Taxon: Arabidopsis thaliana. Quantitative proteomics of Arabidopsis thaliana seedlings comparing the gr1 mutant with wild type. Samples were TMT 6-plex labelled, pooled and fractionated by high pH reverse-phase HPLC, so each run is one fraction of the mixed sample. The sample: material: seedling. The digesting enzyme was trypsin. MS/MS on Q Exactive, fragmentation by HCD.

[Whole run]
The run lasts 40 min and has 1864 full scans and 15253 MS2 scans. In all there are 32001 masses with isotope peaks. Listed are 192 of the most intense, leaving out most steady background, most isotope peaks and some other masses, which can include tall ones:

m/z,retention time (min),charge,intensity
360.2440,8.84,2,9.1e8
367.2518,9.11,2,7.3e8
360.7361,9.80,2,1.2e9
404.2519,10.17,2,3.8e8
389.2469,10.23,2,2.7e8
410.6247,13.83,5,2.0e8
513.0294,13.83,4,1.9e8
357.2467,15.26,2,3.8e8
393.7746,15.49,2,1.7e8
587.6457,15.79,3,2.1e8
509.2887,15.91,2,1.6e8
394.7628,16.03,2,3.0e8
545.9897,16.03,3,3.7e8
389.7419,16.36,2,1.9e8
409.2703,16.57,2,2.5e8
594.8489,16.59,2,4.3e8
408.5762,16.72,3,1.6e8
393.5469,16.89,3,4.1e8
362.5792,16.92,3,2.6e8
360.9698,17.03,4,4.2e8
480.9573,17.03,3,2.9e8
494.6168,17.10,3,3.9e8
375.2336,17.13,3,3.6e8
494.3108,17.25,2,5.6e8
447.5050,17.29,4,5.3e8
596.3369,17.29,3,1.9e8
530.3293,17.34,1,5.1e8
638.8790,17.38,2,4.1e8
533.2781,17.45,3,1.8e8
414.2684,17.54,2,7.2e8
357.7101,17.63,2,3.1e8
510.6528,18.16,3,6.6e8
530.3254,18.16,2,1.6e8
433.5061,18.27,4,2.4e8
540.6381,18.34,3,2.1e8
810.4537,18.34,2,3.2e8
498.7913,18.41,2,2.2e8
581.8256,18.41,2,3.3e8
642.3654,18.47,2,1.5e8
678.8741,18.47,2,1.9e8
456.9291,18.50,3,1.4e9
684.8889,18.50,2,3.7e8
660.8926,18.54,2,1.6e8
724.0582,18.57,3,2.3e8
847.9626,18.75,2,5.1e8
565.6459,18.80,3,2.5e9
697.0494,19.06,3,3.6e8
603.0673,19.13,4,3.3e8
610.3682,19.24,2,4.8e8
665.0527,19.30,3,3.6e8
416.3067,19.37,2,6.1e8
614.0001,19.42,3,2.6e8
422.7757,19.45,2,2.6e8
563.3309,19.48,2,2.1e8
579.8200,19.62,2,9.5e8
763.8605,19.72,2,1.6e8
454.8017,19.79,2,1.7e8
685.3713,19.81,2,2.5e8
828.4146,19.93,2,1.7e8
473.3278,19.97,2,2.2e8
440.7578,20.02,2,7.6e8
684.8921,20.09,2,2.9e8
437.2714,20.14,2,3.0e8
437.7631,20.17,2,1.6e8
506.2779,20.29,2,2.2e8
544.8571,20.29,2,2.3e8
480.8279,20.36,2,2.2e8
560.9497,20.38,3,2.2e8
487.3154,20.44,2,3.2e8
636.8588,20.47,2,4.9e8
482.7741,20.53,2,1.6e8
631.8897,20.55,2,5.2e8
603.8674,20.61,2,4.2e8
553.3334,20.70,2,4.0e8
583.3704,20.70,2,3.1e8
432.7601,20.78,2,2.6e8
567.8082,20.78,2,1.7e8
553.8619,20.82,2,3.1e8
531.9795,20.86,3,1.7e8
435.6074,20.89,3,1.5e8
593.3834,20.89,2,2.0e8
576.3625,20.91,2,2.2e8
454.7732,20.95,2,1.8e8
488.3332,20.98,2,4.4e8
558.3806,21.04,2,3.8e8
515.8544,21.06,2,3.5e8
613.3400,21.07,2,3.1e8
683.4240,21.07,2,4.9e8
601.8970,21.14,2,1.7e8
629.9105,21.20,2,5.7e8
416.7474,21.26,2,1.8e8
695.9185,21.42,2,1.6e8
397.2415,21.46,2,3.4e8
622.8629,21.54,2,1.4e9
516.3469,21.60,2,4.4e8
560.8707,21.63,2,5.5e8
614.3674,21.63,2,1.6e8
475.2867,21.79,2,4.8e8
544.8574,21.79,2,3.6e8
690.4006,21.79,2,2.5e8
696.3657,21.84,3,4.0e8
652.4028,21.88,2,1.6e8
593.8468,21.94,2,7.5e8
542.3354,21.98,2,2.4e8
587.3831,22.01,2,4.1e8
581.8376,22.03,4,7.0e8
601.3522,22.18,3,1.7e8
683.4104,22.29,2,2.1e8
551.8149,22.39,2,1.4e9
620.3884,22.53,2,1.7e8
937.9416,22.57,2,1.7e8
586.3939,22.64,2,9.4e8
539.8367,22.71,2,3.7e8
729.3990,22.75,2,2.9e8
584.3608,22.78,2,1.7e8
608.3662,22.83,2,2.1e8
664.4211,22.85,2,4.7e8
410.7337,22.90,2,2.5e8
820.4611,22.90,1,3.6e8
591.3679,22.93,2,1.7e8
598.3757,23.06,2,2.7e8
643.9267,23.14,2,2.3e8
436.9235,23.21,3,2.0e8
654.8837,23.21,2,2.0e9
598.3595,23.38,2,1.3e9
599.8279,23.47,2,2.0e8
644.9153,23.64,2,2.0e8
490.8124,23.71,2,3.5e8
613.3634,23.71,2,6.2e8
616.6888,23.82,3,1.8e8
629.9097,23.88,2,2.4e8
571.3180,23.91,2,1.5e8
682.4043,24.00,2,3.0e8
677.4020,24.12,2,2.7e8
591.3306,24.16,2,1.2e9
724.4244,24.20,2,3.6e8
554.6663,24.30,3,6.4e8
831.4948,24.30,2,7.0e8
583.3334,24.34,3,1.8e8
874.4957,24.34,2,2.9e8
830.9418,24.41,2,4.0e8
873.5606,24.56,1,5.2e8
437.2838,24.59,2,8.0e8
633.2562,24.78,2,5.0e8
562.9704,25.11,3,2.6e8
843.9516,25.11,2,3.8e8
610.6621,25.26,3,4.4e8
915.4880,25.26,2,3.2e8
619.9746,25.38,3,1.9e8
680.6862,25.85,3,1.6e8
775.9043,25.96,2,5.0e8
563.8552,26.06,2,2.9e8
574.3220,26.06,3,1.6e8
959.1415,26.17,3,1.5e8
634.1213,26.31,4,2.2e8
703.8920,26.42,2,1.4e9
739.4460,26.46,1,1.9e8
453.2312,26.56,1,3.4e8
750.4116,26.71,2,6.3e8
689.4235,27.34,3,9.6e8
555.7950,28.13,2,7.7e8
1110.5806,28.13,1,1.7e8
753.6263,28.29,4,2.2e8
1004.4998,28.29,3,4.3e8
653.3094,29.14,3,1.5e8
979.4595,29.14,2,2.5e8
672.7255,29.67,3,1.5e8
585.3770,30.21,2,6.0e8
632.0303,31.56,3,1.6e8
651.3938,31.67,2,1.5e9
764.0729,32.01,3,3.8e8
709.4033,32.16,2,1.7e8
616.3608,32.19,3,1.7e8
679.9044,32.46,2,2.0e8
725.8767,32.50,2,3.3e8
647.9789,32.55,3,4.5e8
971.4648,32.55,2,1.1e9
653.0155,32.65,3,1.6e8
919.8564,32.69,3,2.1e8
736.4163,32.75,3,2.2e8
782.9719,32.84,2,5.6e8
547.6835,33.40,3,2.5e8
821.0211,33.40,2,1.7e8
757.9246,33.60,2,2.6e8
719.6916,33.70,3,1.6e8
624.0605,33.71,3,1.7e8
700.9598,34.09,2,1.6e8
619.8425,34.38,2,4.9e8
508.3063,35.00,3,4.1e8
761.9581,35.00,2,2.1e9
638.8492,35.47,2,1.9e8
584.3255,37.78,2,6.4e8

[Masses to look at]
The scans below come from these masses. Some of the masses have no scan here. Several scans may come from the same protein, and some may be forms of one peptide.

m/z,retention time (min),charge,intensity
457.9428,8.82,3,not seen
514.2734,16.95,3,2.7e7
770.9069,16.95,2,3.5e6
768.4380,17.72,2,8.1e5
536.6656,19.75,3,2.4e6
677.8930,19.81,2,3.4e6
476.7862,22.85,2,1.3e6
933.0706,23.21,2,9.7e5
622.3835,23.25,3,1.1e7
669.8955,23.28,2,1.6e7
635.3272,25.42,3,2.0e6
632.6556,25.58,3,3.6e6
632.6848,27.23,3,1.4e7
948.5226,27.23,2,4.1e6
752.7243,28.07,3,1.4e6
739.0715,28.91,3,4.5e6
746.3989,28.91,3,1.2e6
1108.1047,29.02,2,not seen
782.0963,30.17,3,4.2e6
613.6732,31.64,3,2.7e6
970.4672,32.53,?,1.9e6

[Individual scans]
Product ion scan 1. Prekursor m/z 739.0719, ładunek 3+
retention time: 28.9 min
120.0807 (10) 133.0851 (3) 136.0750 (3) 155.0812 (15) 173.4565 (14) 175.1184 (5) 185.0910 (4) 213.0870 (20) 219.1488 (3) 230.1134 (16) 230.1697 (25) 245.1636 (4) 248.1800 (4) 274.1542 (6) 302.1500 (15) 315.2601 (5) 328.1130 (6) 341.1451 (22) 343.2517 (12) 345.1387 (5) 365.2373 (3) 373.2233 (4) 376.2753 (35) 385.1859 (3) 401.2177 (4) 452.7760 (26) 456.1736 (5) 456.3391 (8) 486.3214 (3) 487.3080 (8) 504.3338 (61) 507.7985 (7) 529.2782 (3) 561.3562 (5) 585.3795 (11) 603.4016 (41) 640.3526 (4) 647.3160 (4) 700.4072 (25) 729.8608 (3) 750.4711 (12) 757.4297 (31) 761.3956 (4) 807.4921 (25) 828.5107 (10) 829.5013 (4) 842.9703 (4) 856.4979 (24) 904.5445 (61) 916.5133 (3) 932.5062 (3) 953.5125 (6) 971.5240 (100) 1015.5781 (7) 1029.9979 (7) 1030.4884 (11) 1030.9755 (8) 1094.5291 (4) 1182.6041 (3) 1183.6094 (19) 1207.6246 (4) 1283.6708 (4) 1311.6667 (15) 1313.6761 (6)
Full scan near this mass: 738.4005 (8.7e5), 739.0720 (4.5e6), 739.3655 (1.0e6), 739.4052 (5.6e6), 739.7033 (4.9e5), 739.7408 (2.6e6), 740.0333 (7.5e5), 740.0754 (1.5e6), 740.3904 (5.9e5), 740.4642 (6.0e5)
Likeliest peptide: (tmt)-ILEDGVDPDQPGFVQK(tmt) (confidence 0.99)
From: SWI/SNF complex component SNF12 homolog (At5g14170, Q9FMT4)
Assignments:
120.0807	Imm-F
155.0812	internal PG
185.0910	internal DP-CO
213.0870	internal DP
230.1697	intact tag
302.1500	internal PGF
315.2601	a1
328.1130	internal DPD
341.1451	internal PDQ
343.2517	b1
376.2753	y1
401.2177	internal PGFV
452.7760	y6++
456.1736	internal DPDQ
456.3391	b2
486.3214	y2-H2O
487.3080	y2-NH3
504.3338	y2
529.2782	internal PGFVQ
585.3795	b3
603.4016	y3
700.4072	b4
750.4711	y4
757.4297	b5
807.4921	y5
856.4979	b6
904.5445	y6
953.5125	b7-H2O
971.5240	b7
1015.5781	y7-NH3
1183.6094	b9
1283.6708	a10
1311.6667	b10

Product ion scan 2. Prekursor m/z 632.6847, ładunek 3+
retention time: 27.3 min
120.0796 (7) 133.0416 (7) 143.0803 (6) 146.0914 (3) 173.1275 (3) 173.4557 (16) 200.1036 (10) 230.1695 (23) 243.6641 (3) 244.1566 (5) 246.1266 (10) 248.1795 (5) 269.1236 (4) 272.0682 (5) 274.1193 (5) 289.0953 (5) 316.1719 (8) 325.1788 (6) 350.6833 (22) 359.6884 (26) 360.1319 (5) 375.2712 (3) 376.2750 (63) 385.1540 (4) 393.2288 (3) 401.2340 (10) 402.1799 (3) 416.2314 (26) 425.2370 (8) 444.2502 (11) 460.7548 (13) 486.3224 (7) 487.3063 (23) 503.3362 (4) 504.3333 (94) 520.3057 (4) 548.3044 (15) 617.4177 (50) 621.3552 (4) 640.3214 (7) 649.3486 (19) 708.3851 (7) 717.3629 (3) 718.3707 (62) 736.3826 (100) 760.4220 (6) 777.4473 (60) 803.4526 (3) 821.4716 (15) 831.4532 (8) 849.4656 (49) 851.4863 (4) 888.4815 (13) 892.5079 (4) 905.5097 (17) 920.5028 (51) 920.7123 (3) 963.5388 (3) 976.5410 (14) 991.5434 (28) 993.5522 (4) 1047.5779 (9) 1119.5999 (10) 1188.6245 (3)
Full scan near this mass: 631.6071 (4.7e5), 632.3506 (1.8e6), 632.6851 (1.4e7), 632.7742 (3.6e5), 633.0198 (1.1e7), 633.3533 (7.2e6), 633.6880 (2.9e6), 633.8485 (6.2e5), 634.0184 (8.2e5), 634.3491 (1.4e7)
Likeliest peptide: (tmt)-GNFTSIAAQC(cam)LQK(tmt) (confidence 0.99)
From: Vesicle-associated membrane protein 721 (VAMP721, Q9ZTW3) (or a close relative)
Assignments:
120.0796	Imm-F
133.0416	Imm-C(cam)
143.0803	internal AA
200.1036	internal AQ
230.1695	intact tag
244.1566	y2-NH3++
246.1266	internal C(cam)L-CO
274.1193	internal C(cam)L
289.0953	internal QC(cam)
360.1319	internal AQC(cam)
376.2750	y1
401.2340	b2
402.1799	internal QC(cam)L
486.3224	y2-H2O
487.3063	y2-NH3
504.3333	y2
520.3057	a3
548.3044	b3
617.4177	y3
621.3552	a4
649.3486	b4
708.3851	a5
718.3707	b5-H2O
736.3826	b5
760.4220	y4-NH3
777.4473	y4
821.4716	a6
831.4532	b6-H2O
849.4656	b6
888.4815	y5-NH3
892.5079	a7
905.5097	y5
920.5028	b7
963.5388	a8
976.5410	y6
991.5434	b8
1047.5779	y7
1119.5999	b9

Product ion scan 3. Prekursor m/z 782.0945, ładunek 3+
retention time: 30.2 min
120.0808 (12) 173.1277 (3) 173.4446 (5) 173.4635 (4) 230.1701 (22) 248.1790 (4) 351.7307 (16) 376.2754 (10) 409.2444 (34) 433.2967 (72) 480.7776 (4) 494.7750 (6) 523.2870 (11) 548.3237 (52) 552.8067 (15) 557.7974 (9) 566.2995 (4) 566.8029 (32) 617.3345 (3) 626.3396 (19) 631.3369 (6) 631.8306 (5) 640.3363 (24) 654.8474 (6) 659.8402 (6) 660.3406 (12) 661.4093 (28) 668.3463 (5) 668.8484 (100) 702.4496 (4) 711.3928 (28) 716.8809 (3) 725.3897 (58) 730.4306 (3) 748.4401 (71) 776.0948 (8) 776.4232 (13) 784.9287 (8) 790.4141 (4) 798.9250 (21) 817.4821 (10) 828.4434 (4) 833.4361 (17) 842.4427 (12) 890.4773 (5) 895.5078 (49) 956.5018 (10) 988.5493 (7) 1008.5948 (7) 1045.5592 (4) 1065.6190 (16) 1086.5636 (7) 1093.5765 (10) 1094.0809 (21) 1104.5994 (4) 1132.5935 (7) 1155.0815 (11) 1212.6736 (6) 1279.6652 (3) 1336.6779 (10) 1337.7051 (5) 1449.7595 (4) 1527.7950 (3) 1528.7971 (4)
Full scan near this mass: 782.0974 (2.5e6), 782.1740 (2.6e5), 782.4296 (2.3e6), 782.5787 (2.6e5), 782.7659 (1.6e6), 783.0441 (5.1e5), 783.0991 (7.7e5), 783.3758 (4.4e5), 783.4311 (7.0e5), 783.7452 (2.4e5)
Likeliest peptide: (tmt)-K(tmt)DDGNGSFGLFSLDGK(tmt) (confidence 0.99)
From: Alpha-amylase 3, chloroplastic (AMY3, Q94A41)
Assignments:
120.0808	Imm-F
230.1701	intact tag
351.7307	b2++
376.2754	y1
409.2444	b3++
433.2967	y2
494.7750	b5++
523.2870	b6++
548.3237	y3
557.7974	b7-H2O++
566.8029	b7++
631.3369	b8-H2O++
631.8306	b8-NH3++
640.3363	b8++
659.8402	b9-H2O++
660.3406	b9-NH3++
661.4093	y4
668.8484	b9++
702.4496	b2
716.8809	b10-NH3++
725.3897	b10++
730.4306	y5-H2O
748.4401	y5
776.0948	prec-H2O+++
776.4232	prec-NH3+++
790.4141	b11-NH3++
798.9250	b11++
817.4821	b3
833.4361	b12-H2O++
842.4427	b12++
890.4773	b13-NH3++
895.5078	y6
956.5018	b14++
988.5493	b5
1008.5948	y7
1045.5592	b6
1065.6190	y8
1104.5994	a7
1132.5935	b7
1212.6736	y9
1279.6652	b8
1336.6779	b9
1449.7595	b10
1527.7950	y13
1528.7971	y13 isotope

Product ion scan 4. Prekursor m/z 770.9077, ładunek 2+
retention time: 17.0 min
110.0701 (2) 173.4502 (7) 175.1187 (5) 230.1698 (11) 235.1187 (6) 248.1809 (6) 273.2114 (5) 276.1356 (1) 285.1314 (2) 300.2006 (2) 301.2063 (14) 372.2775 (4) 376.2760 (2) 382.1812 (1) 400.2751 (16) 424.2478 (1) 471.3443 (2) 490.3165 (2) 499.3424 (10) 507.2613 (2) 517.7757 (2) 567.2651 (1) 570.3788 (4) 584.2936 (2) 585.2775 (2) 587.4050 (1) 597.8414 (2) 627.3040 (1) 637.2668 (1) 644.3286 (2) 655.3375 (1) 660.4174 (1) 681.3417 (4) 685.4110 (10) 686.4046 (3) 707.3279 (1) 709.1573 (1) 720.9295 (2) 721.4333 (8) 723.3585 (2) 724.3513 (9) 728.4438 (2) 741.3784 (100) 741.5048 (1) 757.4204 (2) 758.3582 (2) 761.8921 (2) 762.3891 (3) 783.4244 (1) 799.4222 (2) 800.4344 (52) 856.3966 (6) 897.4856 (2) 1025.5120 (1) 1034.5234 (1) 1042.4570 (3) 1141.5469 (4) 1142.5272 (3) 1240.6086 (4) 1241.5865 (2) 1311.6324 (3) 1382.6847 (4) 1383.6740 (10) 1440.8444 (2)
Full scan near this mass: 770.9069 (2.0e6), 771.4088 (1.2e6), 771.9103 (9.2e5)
Likeliest peptide: (tmt)-AVVADDPHFQGR (confidence 0.99)
From: Alpha-amylase 3, chloroplastic (AMY3, Q94A41)
Assignments:
110.0701	Imm-H
175.1187	y1
230.1698	intact tag
235.1187	internal PH
273.2114	a1
276.1356	internal FQ
285.1314	internal HF
301.2063	b1
372.2775	a2
400.2751	b2
471.3443	a3
499.3424	b3
507.2613	y4
517.7757	b8++
567.2651	internal PHFQG
570.3788	b4
627.3040	y5-NH3
644.3286	y5
655.3375	b10++
685.4110	b5
724.3513	y6-NH3
741.3784	y6
761.8921	prec-H2O++
762.3891	prec-NH3++
800.4344	b6
856.3966	y7
897.4856	b7
1042.4570	y9
1141.5469	y10
1240.6086	y11

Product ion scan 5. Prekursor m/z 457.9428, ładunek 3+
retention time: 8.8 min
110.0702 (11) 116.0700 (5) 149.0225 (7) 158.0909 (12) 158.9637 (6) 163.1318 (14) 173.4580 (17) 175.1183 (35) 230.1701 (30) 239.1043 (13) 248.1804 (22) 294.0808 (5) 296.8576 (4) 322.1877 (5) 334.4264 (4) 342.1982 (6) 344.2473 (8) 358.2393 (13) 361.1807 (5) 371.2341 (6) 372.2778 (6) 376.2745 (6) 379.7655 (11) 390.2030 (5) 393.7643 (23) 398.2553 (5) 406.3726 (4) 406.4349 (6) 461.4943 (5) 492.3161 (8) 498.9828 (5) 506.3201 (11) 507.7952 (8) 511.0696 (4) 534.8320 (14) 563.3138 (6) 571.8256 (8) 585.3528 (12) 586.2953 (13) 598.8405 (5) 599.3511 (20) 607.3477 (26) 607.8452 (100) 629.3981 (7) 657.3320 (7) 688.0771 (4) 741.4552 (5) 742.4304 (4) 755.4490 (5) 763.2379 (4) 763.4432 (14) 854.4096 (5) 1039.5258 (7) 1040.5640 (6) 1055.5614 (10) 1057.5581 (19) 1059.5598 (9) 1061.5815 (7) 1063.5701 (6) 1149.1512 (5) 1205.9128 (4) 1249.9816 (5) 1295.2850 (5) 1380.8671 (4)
Likeliest peptide: (tmt)-QK(tmt)APQGER (confidence 0.85) or anything else (confidence 0.15)
From: Lipoyl synthase, chloroplastic (LIP1P, Q8LEE8)
Assignments:
158.0909	y1-NH3
175.1183	y1
230.1701	intact tag
361.1807	y3
393.7643	b3++
506.3201	b5++
507.7952	y7++
534.8320	b6++
586.2953	y5
599.3511	b7++
657.3320	y6

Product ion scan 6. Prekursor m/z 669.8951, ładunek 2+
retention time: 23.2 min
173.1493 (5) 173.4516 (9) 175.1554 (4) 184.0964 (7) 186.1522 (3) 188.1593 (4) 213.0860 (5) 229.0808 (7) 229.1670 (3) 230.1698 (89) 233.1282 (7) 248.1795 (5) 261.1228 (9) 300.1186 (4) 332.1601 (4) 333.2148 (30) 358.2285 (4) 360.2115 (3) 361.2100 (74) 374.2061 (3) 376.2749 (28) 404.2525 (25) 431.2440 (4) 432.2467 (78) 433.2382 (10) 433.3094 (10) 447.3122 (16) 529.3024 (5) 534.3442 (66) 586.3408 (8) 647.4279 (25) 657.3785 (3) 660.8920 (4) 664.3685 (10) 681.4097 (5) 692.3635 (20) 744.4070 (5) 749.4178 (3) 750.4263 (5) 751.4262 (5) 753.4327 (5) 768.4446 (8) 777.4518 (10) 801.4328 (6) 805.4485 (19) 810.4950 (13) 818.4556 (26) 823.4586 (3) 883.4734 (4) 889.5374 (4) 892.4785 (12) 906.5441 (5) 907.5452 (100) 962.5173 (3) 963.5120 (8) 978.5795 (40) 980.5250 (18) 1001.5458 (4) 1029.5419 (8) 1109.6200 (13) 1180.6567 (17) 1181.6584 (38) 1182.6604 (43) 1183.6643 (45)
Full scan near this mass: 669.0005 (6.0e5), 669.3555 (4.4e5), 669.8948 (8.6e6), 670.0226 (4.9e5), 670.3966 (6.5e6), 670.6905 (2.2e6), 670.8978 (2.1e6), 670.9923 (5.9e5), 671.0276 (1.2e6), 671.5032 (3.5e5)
Likeliest peptide: (tmt)-MAPYISAK(tmt) (confidence 0.99)
From: Small ribosomal subunit protein uS2c (rps2, P56797)
Assignments:
230.1698	intact tag
233.1282	internal PY-CO
261.1228	internal PY
332.1601	internal APY
333.2148	a1
361.2100	b1
374.2061	internal PYI
376.2749	y1
404.2525	a2
432.2467	b2
447.3122	y2
529.3024	b3
534.3442	y3
647.4279	y4
660.8920	prec-H2O++
664.3685	a4
692.3635	b4
777.4518	a5
805.4485	b5
810.4950	y5
889.5374	y6-H2O
892.4785	b6
907.5452	y6
963.5120	b7
978.5795	y7

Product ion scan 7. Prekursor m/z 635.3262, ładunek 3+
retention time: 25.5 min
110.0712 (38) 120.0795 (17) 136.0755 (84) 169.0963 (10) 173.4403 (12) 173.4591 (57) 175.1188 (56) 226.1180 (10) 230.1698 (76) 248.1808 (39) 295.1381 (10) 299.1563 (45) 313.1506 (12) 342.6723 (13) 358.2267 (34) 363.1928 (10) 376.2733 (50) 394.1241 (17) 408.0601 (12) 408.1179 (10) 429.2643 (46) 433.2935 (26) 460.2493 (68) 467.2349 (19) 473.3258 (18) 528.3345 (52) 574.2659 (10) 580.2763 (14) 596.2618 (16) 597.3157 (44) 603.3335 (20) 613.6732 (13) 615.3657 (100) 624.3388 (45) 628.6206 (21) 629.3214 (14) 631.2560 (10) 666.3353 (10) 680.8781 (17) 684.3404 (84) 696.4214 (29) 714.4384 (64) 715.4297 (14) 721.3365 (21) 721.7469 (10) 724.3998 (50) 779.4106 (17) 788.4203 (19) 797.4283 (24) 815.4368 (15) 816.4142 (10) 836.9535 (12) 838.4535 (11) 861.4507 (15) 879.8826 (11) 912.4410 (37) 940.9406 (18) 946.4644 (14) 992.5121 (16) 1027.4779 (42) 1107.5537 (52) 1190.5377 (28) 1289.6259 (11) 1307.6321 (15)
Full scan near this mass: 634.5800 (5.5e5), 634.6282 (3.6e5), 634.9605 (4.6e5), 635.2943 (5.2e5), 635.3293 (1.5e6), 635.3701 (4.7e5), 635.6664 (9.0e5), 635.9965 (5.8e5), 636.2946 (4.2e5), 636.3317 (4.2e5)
Likeliest peptide: (tmt)-QAVSVYDDLSHGIDR (confidence 0.99)
From: DUF7794 domain-containing protein (C24_LOCUS13725, A0A5S9XF67)
Assignments:
110.0712	Imm-H
136.0755	Imm-Y
175.1188	y1
230.1698	intact tag
299.1563	y5++
342.6723	y6++
358.2267	b1
394.1241	internal YDD
429.2643	b2
460.2493	y4
528.3345	b3
580.2763	y5-NH3
597.3157	y5
615.3657	b4
629.3214	prec-H2O+++
666.3353	y6-H2O
684.3404	y6
696.4214	b5-H2O
714.4384	b5
779.4106	y7-H2O
797.4283	y7
912.4410	y8
992.5121	b7
1027.4779	y9
1107.5537	b8
1190.5377	y10
1289.6259	y11

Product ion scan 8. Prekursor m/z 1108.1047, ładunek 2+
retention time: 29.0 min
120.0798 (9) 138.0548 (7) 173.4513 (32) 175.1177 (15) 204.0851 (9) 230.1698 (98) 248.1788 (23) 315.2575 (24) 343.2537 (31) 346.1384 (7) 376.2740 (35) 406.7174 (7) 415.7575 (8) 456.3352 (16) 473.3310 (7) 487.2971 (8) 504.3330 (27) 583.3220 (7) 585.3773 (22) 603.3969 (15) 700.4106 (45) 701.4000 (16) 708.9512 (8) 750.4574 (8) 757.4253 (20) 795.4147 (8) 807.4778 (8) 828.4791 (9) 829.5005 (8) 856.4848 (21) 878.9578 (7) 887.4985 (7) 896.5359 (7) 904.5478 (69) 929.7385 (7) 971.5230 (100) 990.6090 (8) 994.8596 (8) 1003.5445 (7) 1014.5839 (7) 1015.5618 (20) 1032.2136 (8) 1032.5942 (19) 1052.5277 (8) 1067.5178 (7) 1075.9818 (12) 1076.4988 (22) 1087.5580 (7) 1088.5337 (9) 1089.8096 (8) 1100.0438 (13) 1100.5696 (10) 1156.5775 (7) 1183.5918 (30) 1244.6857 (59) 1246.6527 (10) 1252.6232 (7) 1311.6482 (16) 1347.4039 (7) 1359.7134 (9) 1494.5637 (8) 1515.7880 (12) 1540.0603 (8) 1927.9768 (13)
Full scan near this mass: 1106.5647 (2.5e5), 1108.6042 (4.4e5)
The same neutral mass as scan 1, in a different charge state and at about the same time. Shared peaks include that scan's b9, b10, y1, y2, y3, y4, y5 and y6.
Likeliest peptide: (tmt)-ILEDGVDPDQPGFVQK(tmt) (confidence 0.99)
From: SWI/SNF complex component SNF12 homolog (At5g14170, Q9FMT4)
Assignments:
120.0798	Imm-F
230.1698	intact tag
315.2575	a1
343.2537	b1
376.2740	y1
456.3352	b2
487.2971	y2-NH3
504.3330	y2
585.3773	b3
603.3969	y3
700.4106	b4
750.4574	y4
757.4253	b5
807.4778	y5
856.4848	b6
887.4985	y6-NH3
904.5478	y6
971.5230	b7
1015.5618	y7-NH3
1032.5942	y7
1183.5918	b9
1244.6857	y9
1311.6482	b10
1359.7134	y10
1515.7880	y12

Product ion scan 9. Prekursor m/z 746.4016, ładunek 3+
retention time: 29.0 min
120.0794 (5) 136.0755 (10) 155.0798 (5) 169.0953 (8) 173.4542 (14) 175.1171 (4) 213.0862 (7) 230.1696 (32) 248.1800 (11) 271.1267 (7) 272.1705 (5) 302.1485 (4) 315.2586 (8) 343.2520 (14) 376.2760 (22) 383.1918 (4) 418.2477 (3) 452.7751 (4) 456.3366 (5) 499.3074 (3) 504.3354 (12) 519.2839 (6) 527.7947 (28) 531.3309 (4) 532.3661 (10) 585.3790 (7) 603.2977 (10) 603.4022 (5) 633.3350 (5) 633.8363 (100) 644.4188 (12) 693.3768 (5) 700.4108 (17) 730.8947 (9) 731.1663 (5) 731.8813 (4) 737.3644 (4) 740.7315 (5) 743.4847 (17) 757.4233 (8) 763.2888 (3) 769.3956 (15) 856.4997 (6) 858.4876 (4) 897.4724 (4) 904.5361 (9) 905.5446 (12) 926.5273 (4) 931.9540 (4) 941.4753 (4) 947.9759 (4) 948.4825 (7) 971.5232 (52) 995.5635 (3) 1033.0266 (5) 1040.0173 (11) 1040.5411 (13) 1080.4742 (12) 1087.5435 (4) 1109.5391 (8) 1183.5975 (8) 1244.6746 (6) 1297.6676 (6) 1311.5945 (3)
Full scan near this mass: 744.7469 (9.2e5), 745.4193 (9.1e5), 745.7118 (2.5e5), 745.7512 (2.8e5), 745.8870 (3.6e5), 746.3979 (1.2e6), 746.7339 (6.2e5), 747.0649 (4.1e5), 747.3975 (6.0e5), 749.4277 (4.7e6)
Likeliest peptide: no reliable match

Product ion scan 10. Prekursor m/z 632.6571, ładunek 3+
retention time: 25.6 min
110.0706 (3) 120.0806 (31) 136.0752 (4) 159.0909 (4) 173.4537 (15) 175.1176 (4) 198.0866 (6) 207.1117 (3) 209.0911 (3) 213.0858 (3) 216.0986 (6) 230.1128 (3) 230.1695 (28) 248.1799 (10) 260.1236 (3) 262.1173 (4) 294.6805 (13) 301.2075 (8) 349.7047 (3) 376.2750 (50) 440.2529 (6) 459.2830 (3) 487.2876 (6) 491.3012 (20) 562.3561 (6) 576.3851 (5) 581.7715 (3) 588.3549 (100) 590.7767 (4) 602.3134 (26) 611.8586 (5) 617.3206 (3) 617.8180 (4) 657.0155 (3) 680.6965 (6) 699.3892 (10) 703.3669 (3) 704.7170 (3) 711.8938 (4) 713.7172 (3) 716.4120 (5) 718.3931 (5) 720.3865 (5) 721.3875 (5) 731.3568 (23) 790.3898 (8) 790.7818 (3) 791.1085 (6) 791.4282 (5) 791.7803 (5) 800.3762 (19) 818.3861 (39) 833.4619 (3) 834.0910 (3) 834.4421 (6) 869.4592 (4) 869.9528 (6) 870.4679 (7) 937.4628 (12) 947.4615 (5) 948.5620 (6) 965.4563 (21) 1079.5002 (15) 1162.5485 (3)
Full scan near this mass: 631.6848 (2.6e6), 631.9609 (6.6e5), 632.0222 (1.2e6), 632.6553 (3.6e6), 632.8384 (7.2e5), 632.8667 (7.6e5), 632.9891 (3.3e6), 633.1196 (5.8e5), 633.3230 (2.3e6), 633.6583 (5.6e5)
Likeliest peptide: (tmt)-AWDESFNTQPDK(tmt) (confidence 0.99)
From: Nitrate reductase [NADH] 1 (NIA1, P11832)
Assignments:
120.0806	Imm-F
159.0909	Imm-W
198.0866	internal NT-H2O
213.0858	internal PD
216.0986	internal NT
230.1128	internal TQ
230.1695	intact tag
262.1173	internal FN
294.6805	y3++
301.2075	b1
349.7047	y4-H2O++
376.2750	y1
487.2876	b2
491.3012	y2
588.3549	y3
602.3134	b3
699.3892	y4-NH3
716.4120	y4
731.3568	b4
790.3898	a5
800.3762	b5-H2O
818.3861	b5
937.4628	a6
965.4563	b6
1079.5002	b7

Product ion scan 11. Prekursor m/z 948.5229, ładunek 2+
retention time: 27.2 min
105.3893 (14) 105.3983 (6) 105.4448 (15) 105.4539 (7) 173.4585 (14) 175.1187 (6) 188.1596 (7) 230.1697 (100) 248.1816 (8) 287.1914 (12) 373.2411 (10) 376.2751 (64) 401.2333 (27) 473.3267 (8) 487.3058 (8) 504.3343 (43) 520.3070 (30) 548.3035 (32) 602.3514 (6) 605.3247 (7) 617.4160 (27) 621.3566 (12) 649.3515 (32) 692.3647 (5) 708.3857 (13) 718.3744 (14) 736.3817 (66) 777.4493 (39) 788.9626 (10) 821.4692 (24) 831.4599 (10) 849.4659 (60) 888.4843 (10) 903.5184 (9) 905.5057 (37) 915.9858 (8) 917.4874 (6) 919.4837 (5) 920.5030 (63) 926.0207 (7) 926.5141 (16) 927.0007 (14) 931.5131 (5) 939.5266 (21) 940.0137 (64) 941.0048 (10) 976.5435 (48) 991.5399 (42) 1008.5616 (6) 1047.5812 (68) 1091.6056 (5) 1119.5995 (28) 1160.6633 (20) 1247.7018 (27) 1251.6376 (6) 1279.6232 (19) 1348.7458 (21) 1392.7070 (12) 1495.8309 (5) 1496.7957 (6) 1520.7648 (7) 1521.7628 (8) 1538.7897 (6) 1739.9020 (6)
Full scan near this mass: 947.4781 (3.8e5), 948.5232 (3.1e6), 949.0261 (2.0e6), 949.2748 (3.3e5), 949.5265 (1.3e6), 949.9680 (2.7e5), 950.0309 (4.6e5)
Same neutral mass as scan 2, in a different charge state and at about the same time. Shared peaks include that scan's b9, y1, y2, y3, y4, y5, y6 and y7.
Likeliest peptide: (tmt)-GNFTSIAAQC(cam)LQK(tmt) (confidence 0.99)
From: Vesicle-associated membrane protein 721 (VAMP721, Q9ZTW3) (or a close relative)
Assignments:
230.1697	intact tag
287.1914	b1
373.2411	a2
376.2751	y1
401.2333	b2
487.3058	y2-NH3
504.3343	y2
520.3070	a3
548.3035	b3
617.4160	y3
621.3566	a4
649.3515	b4
708.3857	a5
718.3744	b5-H2O
736.3817	b5
777.4493	y4
821.4692	a6
831.4599	b6-H2O
849.4659	b6
888.4843	y5-NH3
905.5057	y5
920.5030	b7
939.5266	prec-H2O++
940.0137	prec-NH3++
976.5435	y6
991.5399	b8
1047.5812	y7
1091.6056	a9
1119.5995	b9
1160.6633	y8
1247.7018	y9
1251.6376	a10
1279.6232	b10
1348.7458	y10
1392.7070	b11
1520.7648	b12
1521.7628	b12 isotope

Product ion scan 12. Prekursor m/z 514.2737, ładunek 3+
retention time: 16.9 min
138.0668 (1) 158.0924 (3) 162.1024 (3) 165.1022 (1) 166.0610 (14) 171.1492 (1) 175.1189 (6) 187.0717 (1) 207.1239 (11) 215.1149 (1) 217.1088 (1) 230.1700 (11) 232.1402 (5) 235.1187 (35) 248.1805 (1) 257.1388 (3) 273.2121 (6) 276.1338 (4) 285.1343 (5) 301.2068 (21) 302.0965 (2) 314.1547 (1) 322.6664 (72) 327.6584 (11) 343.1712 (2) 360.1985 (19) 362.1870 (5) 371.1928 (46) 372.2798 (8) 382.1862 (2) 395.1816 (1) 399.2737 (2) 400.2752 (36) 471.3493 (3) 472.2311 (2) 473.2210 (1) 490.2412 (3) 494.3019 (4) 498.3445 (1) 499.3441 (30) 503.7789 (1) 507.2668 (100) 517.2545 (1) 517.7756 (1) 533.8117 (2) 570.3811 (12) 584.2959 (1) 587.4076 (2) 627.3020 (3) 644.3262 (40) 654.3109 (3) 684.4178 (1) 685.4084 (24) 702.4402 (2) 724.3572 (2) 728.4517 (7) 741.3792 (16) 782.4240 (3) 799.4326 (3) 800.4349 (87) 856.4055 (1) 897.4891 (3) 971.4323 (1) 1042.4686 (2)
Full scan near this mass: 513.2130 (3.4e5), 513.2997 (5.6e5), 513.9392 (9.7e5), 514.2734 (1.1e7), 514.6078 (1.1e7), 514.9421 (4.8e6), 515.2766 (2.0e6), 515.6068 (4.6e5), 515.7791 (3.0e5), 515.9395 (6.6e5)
Same neutral mass as scan 4, in a different charge state and at about the same time. The peaks in common include scan 4's b7, b8++, y1, y4, y5, y6, y7 and y9.
Likeliest peptide: (tmt)-AVVADDPHFQGR (confidence 0.99)
From: Alpha-amylase 3, chloroplastic (AMY3, Q94A41)
Assignments:
158.0924	y1-NH3
175.1189	y1
187.0717	internal AD
207.1239	internal PH-CO
215.1149	y2-NH3
230.1700	intact tag
232.1402	y2
235.1187	internal PH
257.1388	internal HF-CO
273.2121	a1
276.1338	internal FQ
285.1343	internal HF
301.2068	b1
302.0965	internal ADD
314.1547	y5-NH3++
322.6664	y5++
343.1712	y3-NH3
360.1985	y3
371.1928	y6++
372.2798	a2
382.1862	internal PHF
400.2752	b2
471.3493	a3
490.2412	y4-NH3
499.3441	b3
507.2668	y4
517.7756	b8++
570.3811	b4
627.3020	y5-NH3
644.3262	y5
685.4084	b5
724.3572	y6-NH3
741.3792	y6
782.4240	b6-H2O
800.4349	b6
856.4055	y7
897.4891	b7
971.4323	y8
1042.4686	y9

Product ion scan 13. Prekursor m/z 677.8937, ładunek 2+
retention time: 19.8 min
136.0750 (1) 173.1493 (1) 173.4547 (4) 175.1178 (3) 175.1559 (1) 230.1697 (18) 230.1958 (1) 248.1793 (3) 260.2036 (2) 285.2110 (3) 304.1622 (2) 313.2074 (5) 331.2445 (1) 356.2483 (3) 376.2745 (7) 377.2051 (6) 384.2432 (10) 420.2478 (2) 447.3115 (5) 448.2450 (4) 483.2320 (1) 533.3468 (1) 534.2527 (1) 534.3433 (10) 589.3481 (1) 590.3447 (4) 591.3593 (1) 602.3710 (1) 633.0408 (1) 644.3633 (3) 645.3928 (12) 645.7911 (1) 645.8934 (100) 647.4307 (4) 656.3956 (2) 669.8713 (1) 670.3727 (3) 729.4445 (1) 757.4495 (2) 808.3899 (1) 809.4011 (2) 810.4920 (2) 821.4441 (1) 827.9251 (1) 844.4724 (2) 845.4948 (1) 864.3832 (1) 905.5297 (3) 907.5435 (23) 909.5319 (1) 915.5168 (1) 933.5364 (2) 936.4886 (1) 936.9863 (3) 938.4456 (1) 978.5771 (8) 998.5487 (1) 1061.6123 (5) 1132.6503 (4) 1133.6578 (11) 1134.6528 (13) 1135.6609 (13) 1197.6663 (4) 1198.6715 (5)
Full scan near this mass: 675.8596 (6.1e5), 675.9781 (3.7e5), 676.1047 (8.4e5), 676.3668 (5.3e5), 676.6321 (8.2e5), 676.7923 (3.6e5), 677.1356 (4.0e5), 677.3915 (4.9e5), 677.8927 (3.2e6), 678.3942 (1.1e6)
Against scan 6, the neutral mass is about 16.00 Da heavier. Shared peaks include scan 6's y1, y2, y3, y4, y5, y6 and y7. Moved by the same mass: scan 6's b1 to 377.2051, b2 to 448.2450, b5 to 821.4441.
Likeliest peptide: (tmt)-M(ox)APYISAK(tmt) (confidence 0.99)
From: Small ribosomal subunit protein uS2c (rps2, P56797)
Assignments:
136.0750	Imm-Y
230.1697	intact tag
376.2745	y1
377.2051	b1
384.2432	b2-CH4SO
420.2478	a2
447.3115	y2
448.2450	b2
534.3433	y3
644.3633	b4-CH4SO
645.8934	prec-CH4SO++
647.4307	y4
810.4920	y5
821.4441	b5
844.4724	b6-CH4SO
907.5435	y6
915.5168	b7-CH4SO
978.5771	y7

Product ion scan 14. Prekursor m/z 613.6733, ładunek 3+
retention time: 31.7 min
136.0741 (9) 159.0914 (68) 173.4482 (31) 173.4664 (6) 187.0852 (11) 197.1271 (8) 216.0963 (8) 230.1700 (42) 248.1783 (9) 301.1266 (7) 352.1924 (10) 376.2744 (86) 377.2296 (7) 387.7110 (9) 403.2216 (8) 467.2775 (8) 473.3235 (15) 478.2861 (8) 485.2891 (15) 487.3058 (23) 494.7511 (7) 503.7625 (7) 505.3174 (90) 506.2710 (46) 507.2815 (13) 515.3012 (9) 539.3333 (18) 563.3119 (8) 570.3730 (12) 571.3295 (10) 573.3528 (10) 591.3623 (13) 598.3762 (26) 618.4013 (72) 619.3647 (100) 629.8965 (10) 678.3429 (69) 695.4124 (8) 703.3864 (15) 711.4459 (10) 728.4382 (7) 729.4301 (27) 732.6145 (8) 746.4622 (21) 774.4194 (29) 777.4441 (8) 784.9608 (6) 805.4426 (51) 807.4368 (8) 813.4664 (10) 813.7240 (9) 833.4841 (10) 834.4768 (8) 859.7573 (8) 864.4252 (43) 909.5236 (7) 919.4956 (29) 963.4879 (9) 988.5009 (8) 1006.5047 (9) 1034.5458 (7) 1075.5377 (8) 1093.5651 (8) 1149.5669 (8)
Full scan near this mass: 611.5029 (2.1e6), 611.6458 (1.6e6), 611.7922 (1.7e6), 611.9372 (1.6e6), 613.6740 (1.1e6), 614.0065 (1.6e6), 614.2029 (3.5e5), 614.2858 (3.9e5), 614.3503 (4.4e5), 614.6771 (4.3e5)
Likeliest peptide: (tmt)-FEIWNSSQLEK(tmt) (confidence 0.99)
From: Acylamino-acid-releasing enzyme (AARE, Q84LM4)
Assignments:
159.0914	Imm-W
216.0963	internal SQ
230.1700	intact tag
301.1266	internal WN
376.2744	y1
478.2861	a2
487.3058	y2-H2O
505.3174	y2
591.3623	a3
618.4013	y3
619.3647	b3
728.4382	y4-H2O
729.4301	y4-NH3
746.4622	y4
777.4441	a4
805.4426	b4
833.4841	y5
919.4956	b5
988.5009	b6-H2O
1006.5047	b6
1075.5377	b7-H2O
1093.5651	b7

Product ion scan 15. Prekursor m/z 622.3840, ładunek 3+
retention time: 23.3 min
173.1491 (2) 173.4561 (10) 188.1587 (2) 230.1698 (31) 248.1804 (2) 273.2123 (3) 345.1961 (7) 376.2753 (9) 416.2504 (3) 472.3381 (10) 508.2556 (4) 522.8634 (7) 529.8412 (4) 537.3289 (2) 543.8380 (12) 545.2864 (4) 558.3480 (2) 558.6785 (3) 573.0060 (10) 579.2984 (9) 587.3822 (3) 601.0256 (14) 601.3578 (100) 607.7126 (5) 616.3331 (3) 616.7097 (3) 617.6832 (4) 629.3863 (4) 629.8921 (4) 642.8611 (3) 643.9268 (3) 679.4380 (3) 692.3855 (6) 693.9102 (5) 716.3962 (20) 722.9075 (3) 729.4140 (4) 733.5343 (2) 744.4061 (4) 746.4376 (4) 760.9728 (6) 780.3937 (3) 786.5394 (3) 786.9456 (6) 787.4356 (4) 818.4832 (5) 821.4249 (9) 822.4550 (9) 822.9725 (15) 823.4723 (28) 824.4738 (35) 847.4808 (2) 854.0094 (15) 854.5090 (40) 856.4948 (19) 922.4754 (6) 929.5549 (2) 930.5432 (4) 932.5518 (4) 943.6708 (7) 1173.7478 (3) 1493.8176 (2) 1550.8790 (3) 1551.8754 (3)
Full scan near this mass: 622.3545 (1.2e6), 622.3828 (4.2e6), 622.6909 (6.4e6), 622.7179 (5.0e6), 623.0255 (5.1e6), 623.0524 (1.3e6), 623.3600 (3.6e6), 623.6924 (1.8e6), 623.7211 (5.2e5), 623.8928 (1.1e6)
Likeliest peptide: (tmt)-DYAIETPLK(tmt)K(tmt) (confidence 0.99)
From: Alpha-amylase 3, chloroplastic (AMY3, Q94A41)
Assignments:
230.1698	intact tag
345.1961	b1
376.2753	y1
472.3381	y4++
508.2556	b2
522.8634	y5++
579.2984	b3
587.3822	y6++
616.7097	prec-NH3+++
643.9268	y7++
679.4380	y8++
692.3855	b4
733.5343	y2
760.9728	y9++
821.4249	b5
922.4754	b6
943.6708	y4
1173.7478	y6

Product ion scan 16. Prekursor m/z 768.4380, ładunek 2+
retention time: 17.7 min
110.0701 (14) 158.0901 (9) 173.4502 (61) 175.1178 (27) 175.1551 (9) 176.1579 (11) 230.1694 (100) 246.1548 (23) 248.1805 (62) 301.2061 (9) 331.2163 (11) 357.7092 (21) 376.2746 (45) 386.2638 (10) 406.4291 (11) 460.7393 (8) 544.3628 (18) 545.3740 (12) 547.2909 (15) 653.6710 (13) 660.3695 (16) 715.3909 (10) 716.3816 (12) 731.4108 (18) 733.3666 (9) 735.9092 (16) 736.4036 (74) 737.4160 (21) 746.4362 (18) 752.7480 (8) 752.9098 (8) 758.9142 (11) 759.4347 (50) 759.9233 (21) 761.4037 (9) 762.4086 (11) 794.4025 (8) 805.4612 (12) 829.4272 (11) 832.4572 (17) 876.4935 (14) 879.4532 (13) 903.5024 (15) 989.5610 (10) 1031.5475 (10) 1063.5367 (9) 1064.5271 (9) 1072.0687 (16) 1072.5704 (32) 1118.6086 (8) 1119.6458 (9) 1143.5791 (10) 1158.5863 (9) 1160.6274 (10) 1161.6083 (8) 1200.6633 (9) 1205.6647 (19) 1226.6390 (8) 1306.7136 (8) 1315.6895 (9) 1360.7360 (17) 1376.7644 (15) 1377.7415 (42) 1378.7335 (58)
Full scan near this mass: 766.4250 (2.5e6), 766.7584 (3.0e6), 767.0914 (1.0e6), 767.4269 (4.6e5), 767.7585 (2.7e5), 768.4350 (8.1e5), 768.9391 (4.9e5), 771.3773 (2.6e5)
Likeliest peptide: (tmt)-TSELATAQEK(tmt) (confidence 0.99)
From: Vacuolar protein-sorting-associated protein 37 homolog 2 (VPS37-2, Q3EBL9)
Assignments:
230.1694	intact tag
331.2163	b1
376.2746	y1
547.2909	b3
660.3695	b4
731.4108	b5
759.4347	prec-H2O++
759.9233	prec-NH3++
805.4612	y5
832.4572	b6
876.4935	y6
903.5024	b7
1031.5475	b8
1118.6086	y8
1143.5791	b9-NH3
1205.6647	y9

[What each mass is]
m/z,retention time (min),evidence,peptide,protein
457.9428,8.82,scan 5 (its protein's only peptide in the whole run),(tmt)-QK(tmt)APQGER,LIP1P (rests on one peptide)
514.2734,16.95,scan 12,(tmt)-AVVADDPHFQGR,AMY3
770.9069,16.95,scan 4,(tmt)-AVVADDPHFQGR,AMY3
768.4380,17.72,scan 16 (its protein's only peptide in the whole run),(tmt)-TSELATAQEK(tmt),VPS37-2 (rests on one peptide)
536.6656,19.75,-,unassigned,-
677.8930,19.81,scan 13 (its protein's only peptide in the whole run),(tmt)-M(ox)APYISAK(tmt),rps2 (rests on one peptide)
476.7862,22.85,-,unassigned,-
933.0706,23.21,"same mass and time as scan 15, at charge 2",(tmt)-DYAIETPLK(tmt)K(tmt),AMY3
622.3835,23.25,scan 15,(tmt)-DYAIETPLK(tmt)K(tmt),AMY3
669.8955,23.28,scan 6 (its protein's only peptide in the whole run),(tmt)-MAPYISAK(tmt),rps2 (rests on one peptide)
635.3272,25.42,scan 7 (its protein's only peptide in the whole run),(tmt)-QAVSVYDDLSHGIDR,DUF7794 domain-containing protein (A0A5S9XF67) (rests on one peptide)
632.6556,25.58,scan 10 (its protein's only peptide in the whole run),(tmt)-AWDESFNTQPDK(tmt),NIA1 (rests on one peptide)
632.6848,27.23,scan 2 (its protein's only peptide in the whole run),(tmt)-GNFTSIAAQC(cam)LQK(tmt),VAMP721 (or a close relative) (rests on one peptide)
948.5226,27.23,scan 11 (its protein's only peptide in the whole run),(tmt)-GNFTSIAAQC(cam)LQK(tmt),VAMP721 (or a close relative) (rests on one peptide)
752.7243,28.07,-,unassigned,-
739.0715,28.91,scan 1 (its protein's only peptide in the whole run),(tmt)-ILEDGVDPDQPGFVQK(tmt),At5g14170 (rests on one peptide)
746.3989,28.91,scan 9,unassigned,-
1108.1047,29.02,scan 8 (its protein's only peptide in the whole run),(tmt)-ILEDGVDPDQPGFVQK(tmt),At5g14170 (rests on one peptide)
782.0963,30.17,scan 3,(tmt)-K(tmt)DDGNGSFGLFSLDGK(tmt),AMY3
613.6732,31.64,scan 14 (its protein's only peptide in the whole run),(tmt)-FEIWNSSQLEK(tmt),AARE (rests on one peptide)
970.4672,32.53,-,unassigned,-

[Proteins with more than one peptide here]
- Scans 3, 4, 12 and 15: 3 peptides of Alpha-amylase 3, chloroplastic (AMY3, Q94A41). These scans cover residues 157-166, 343-358 and 610-621 of its 887 residues.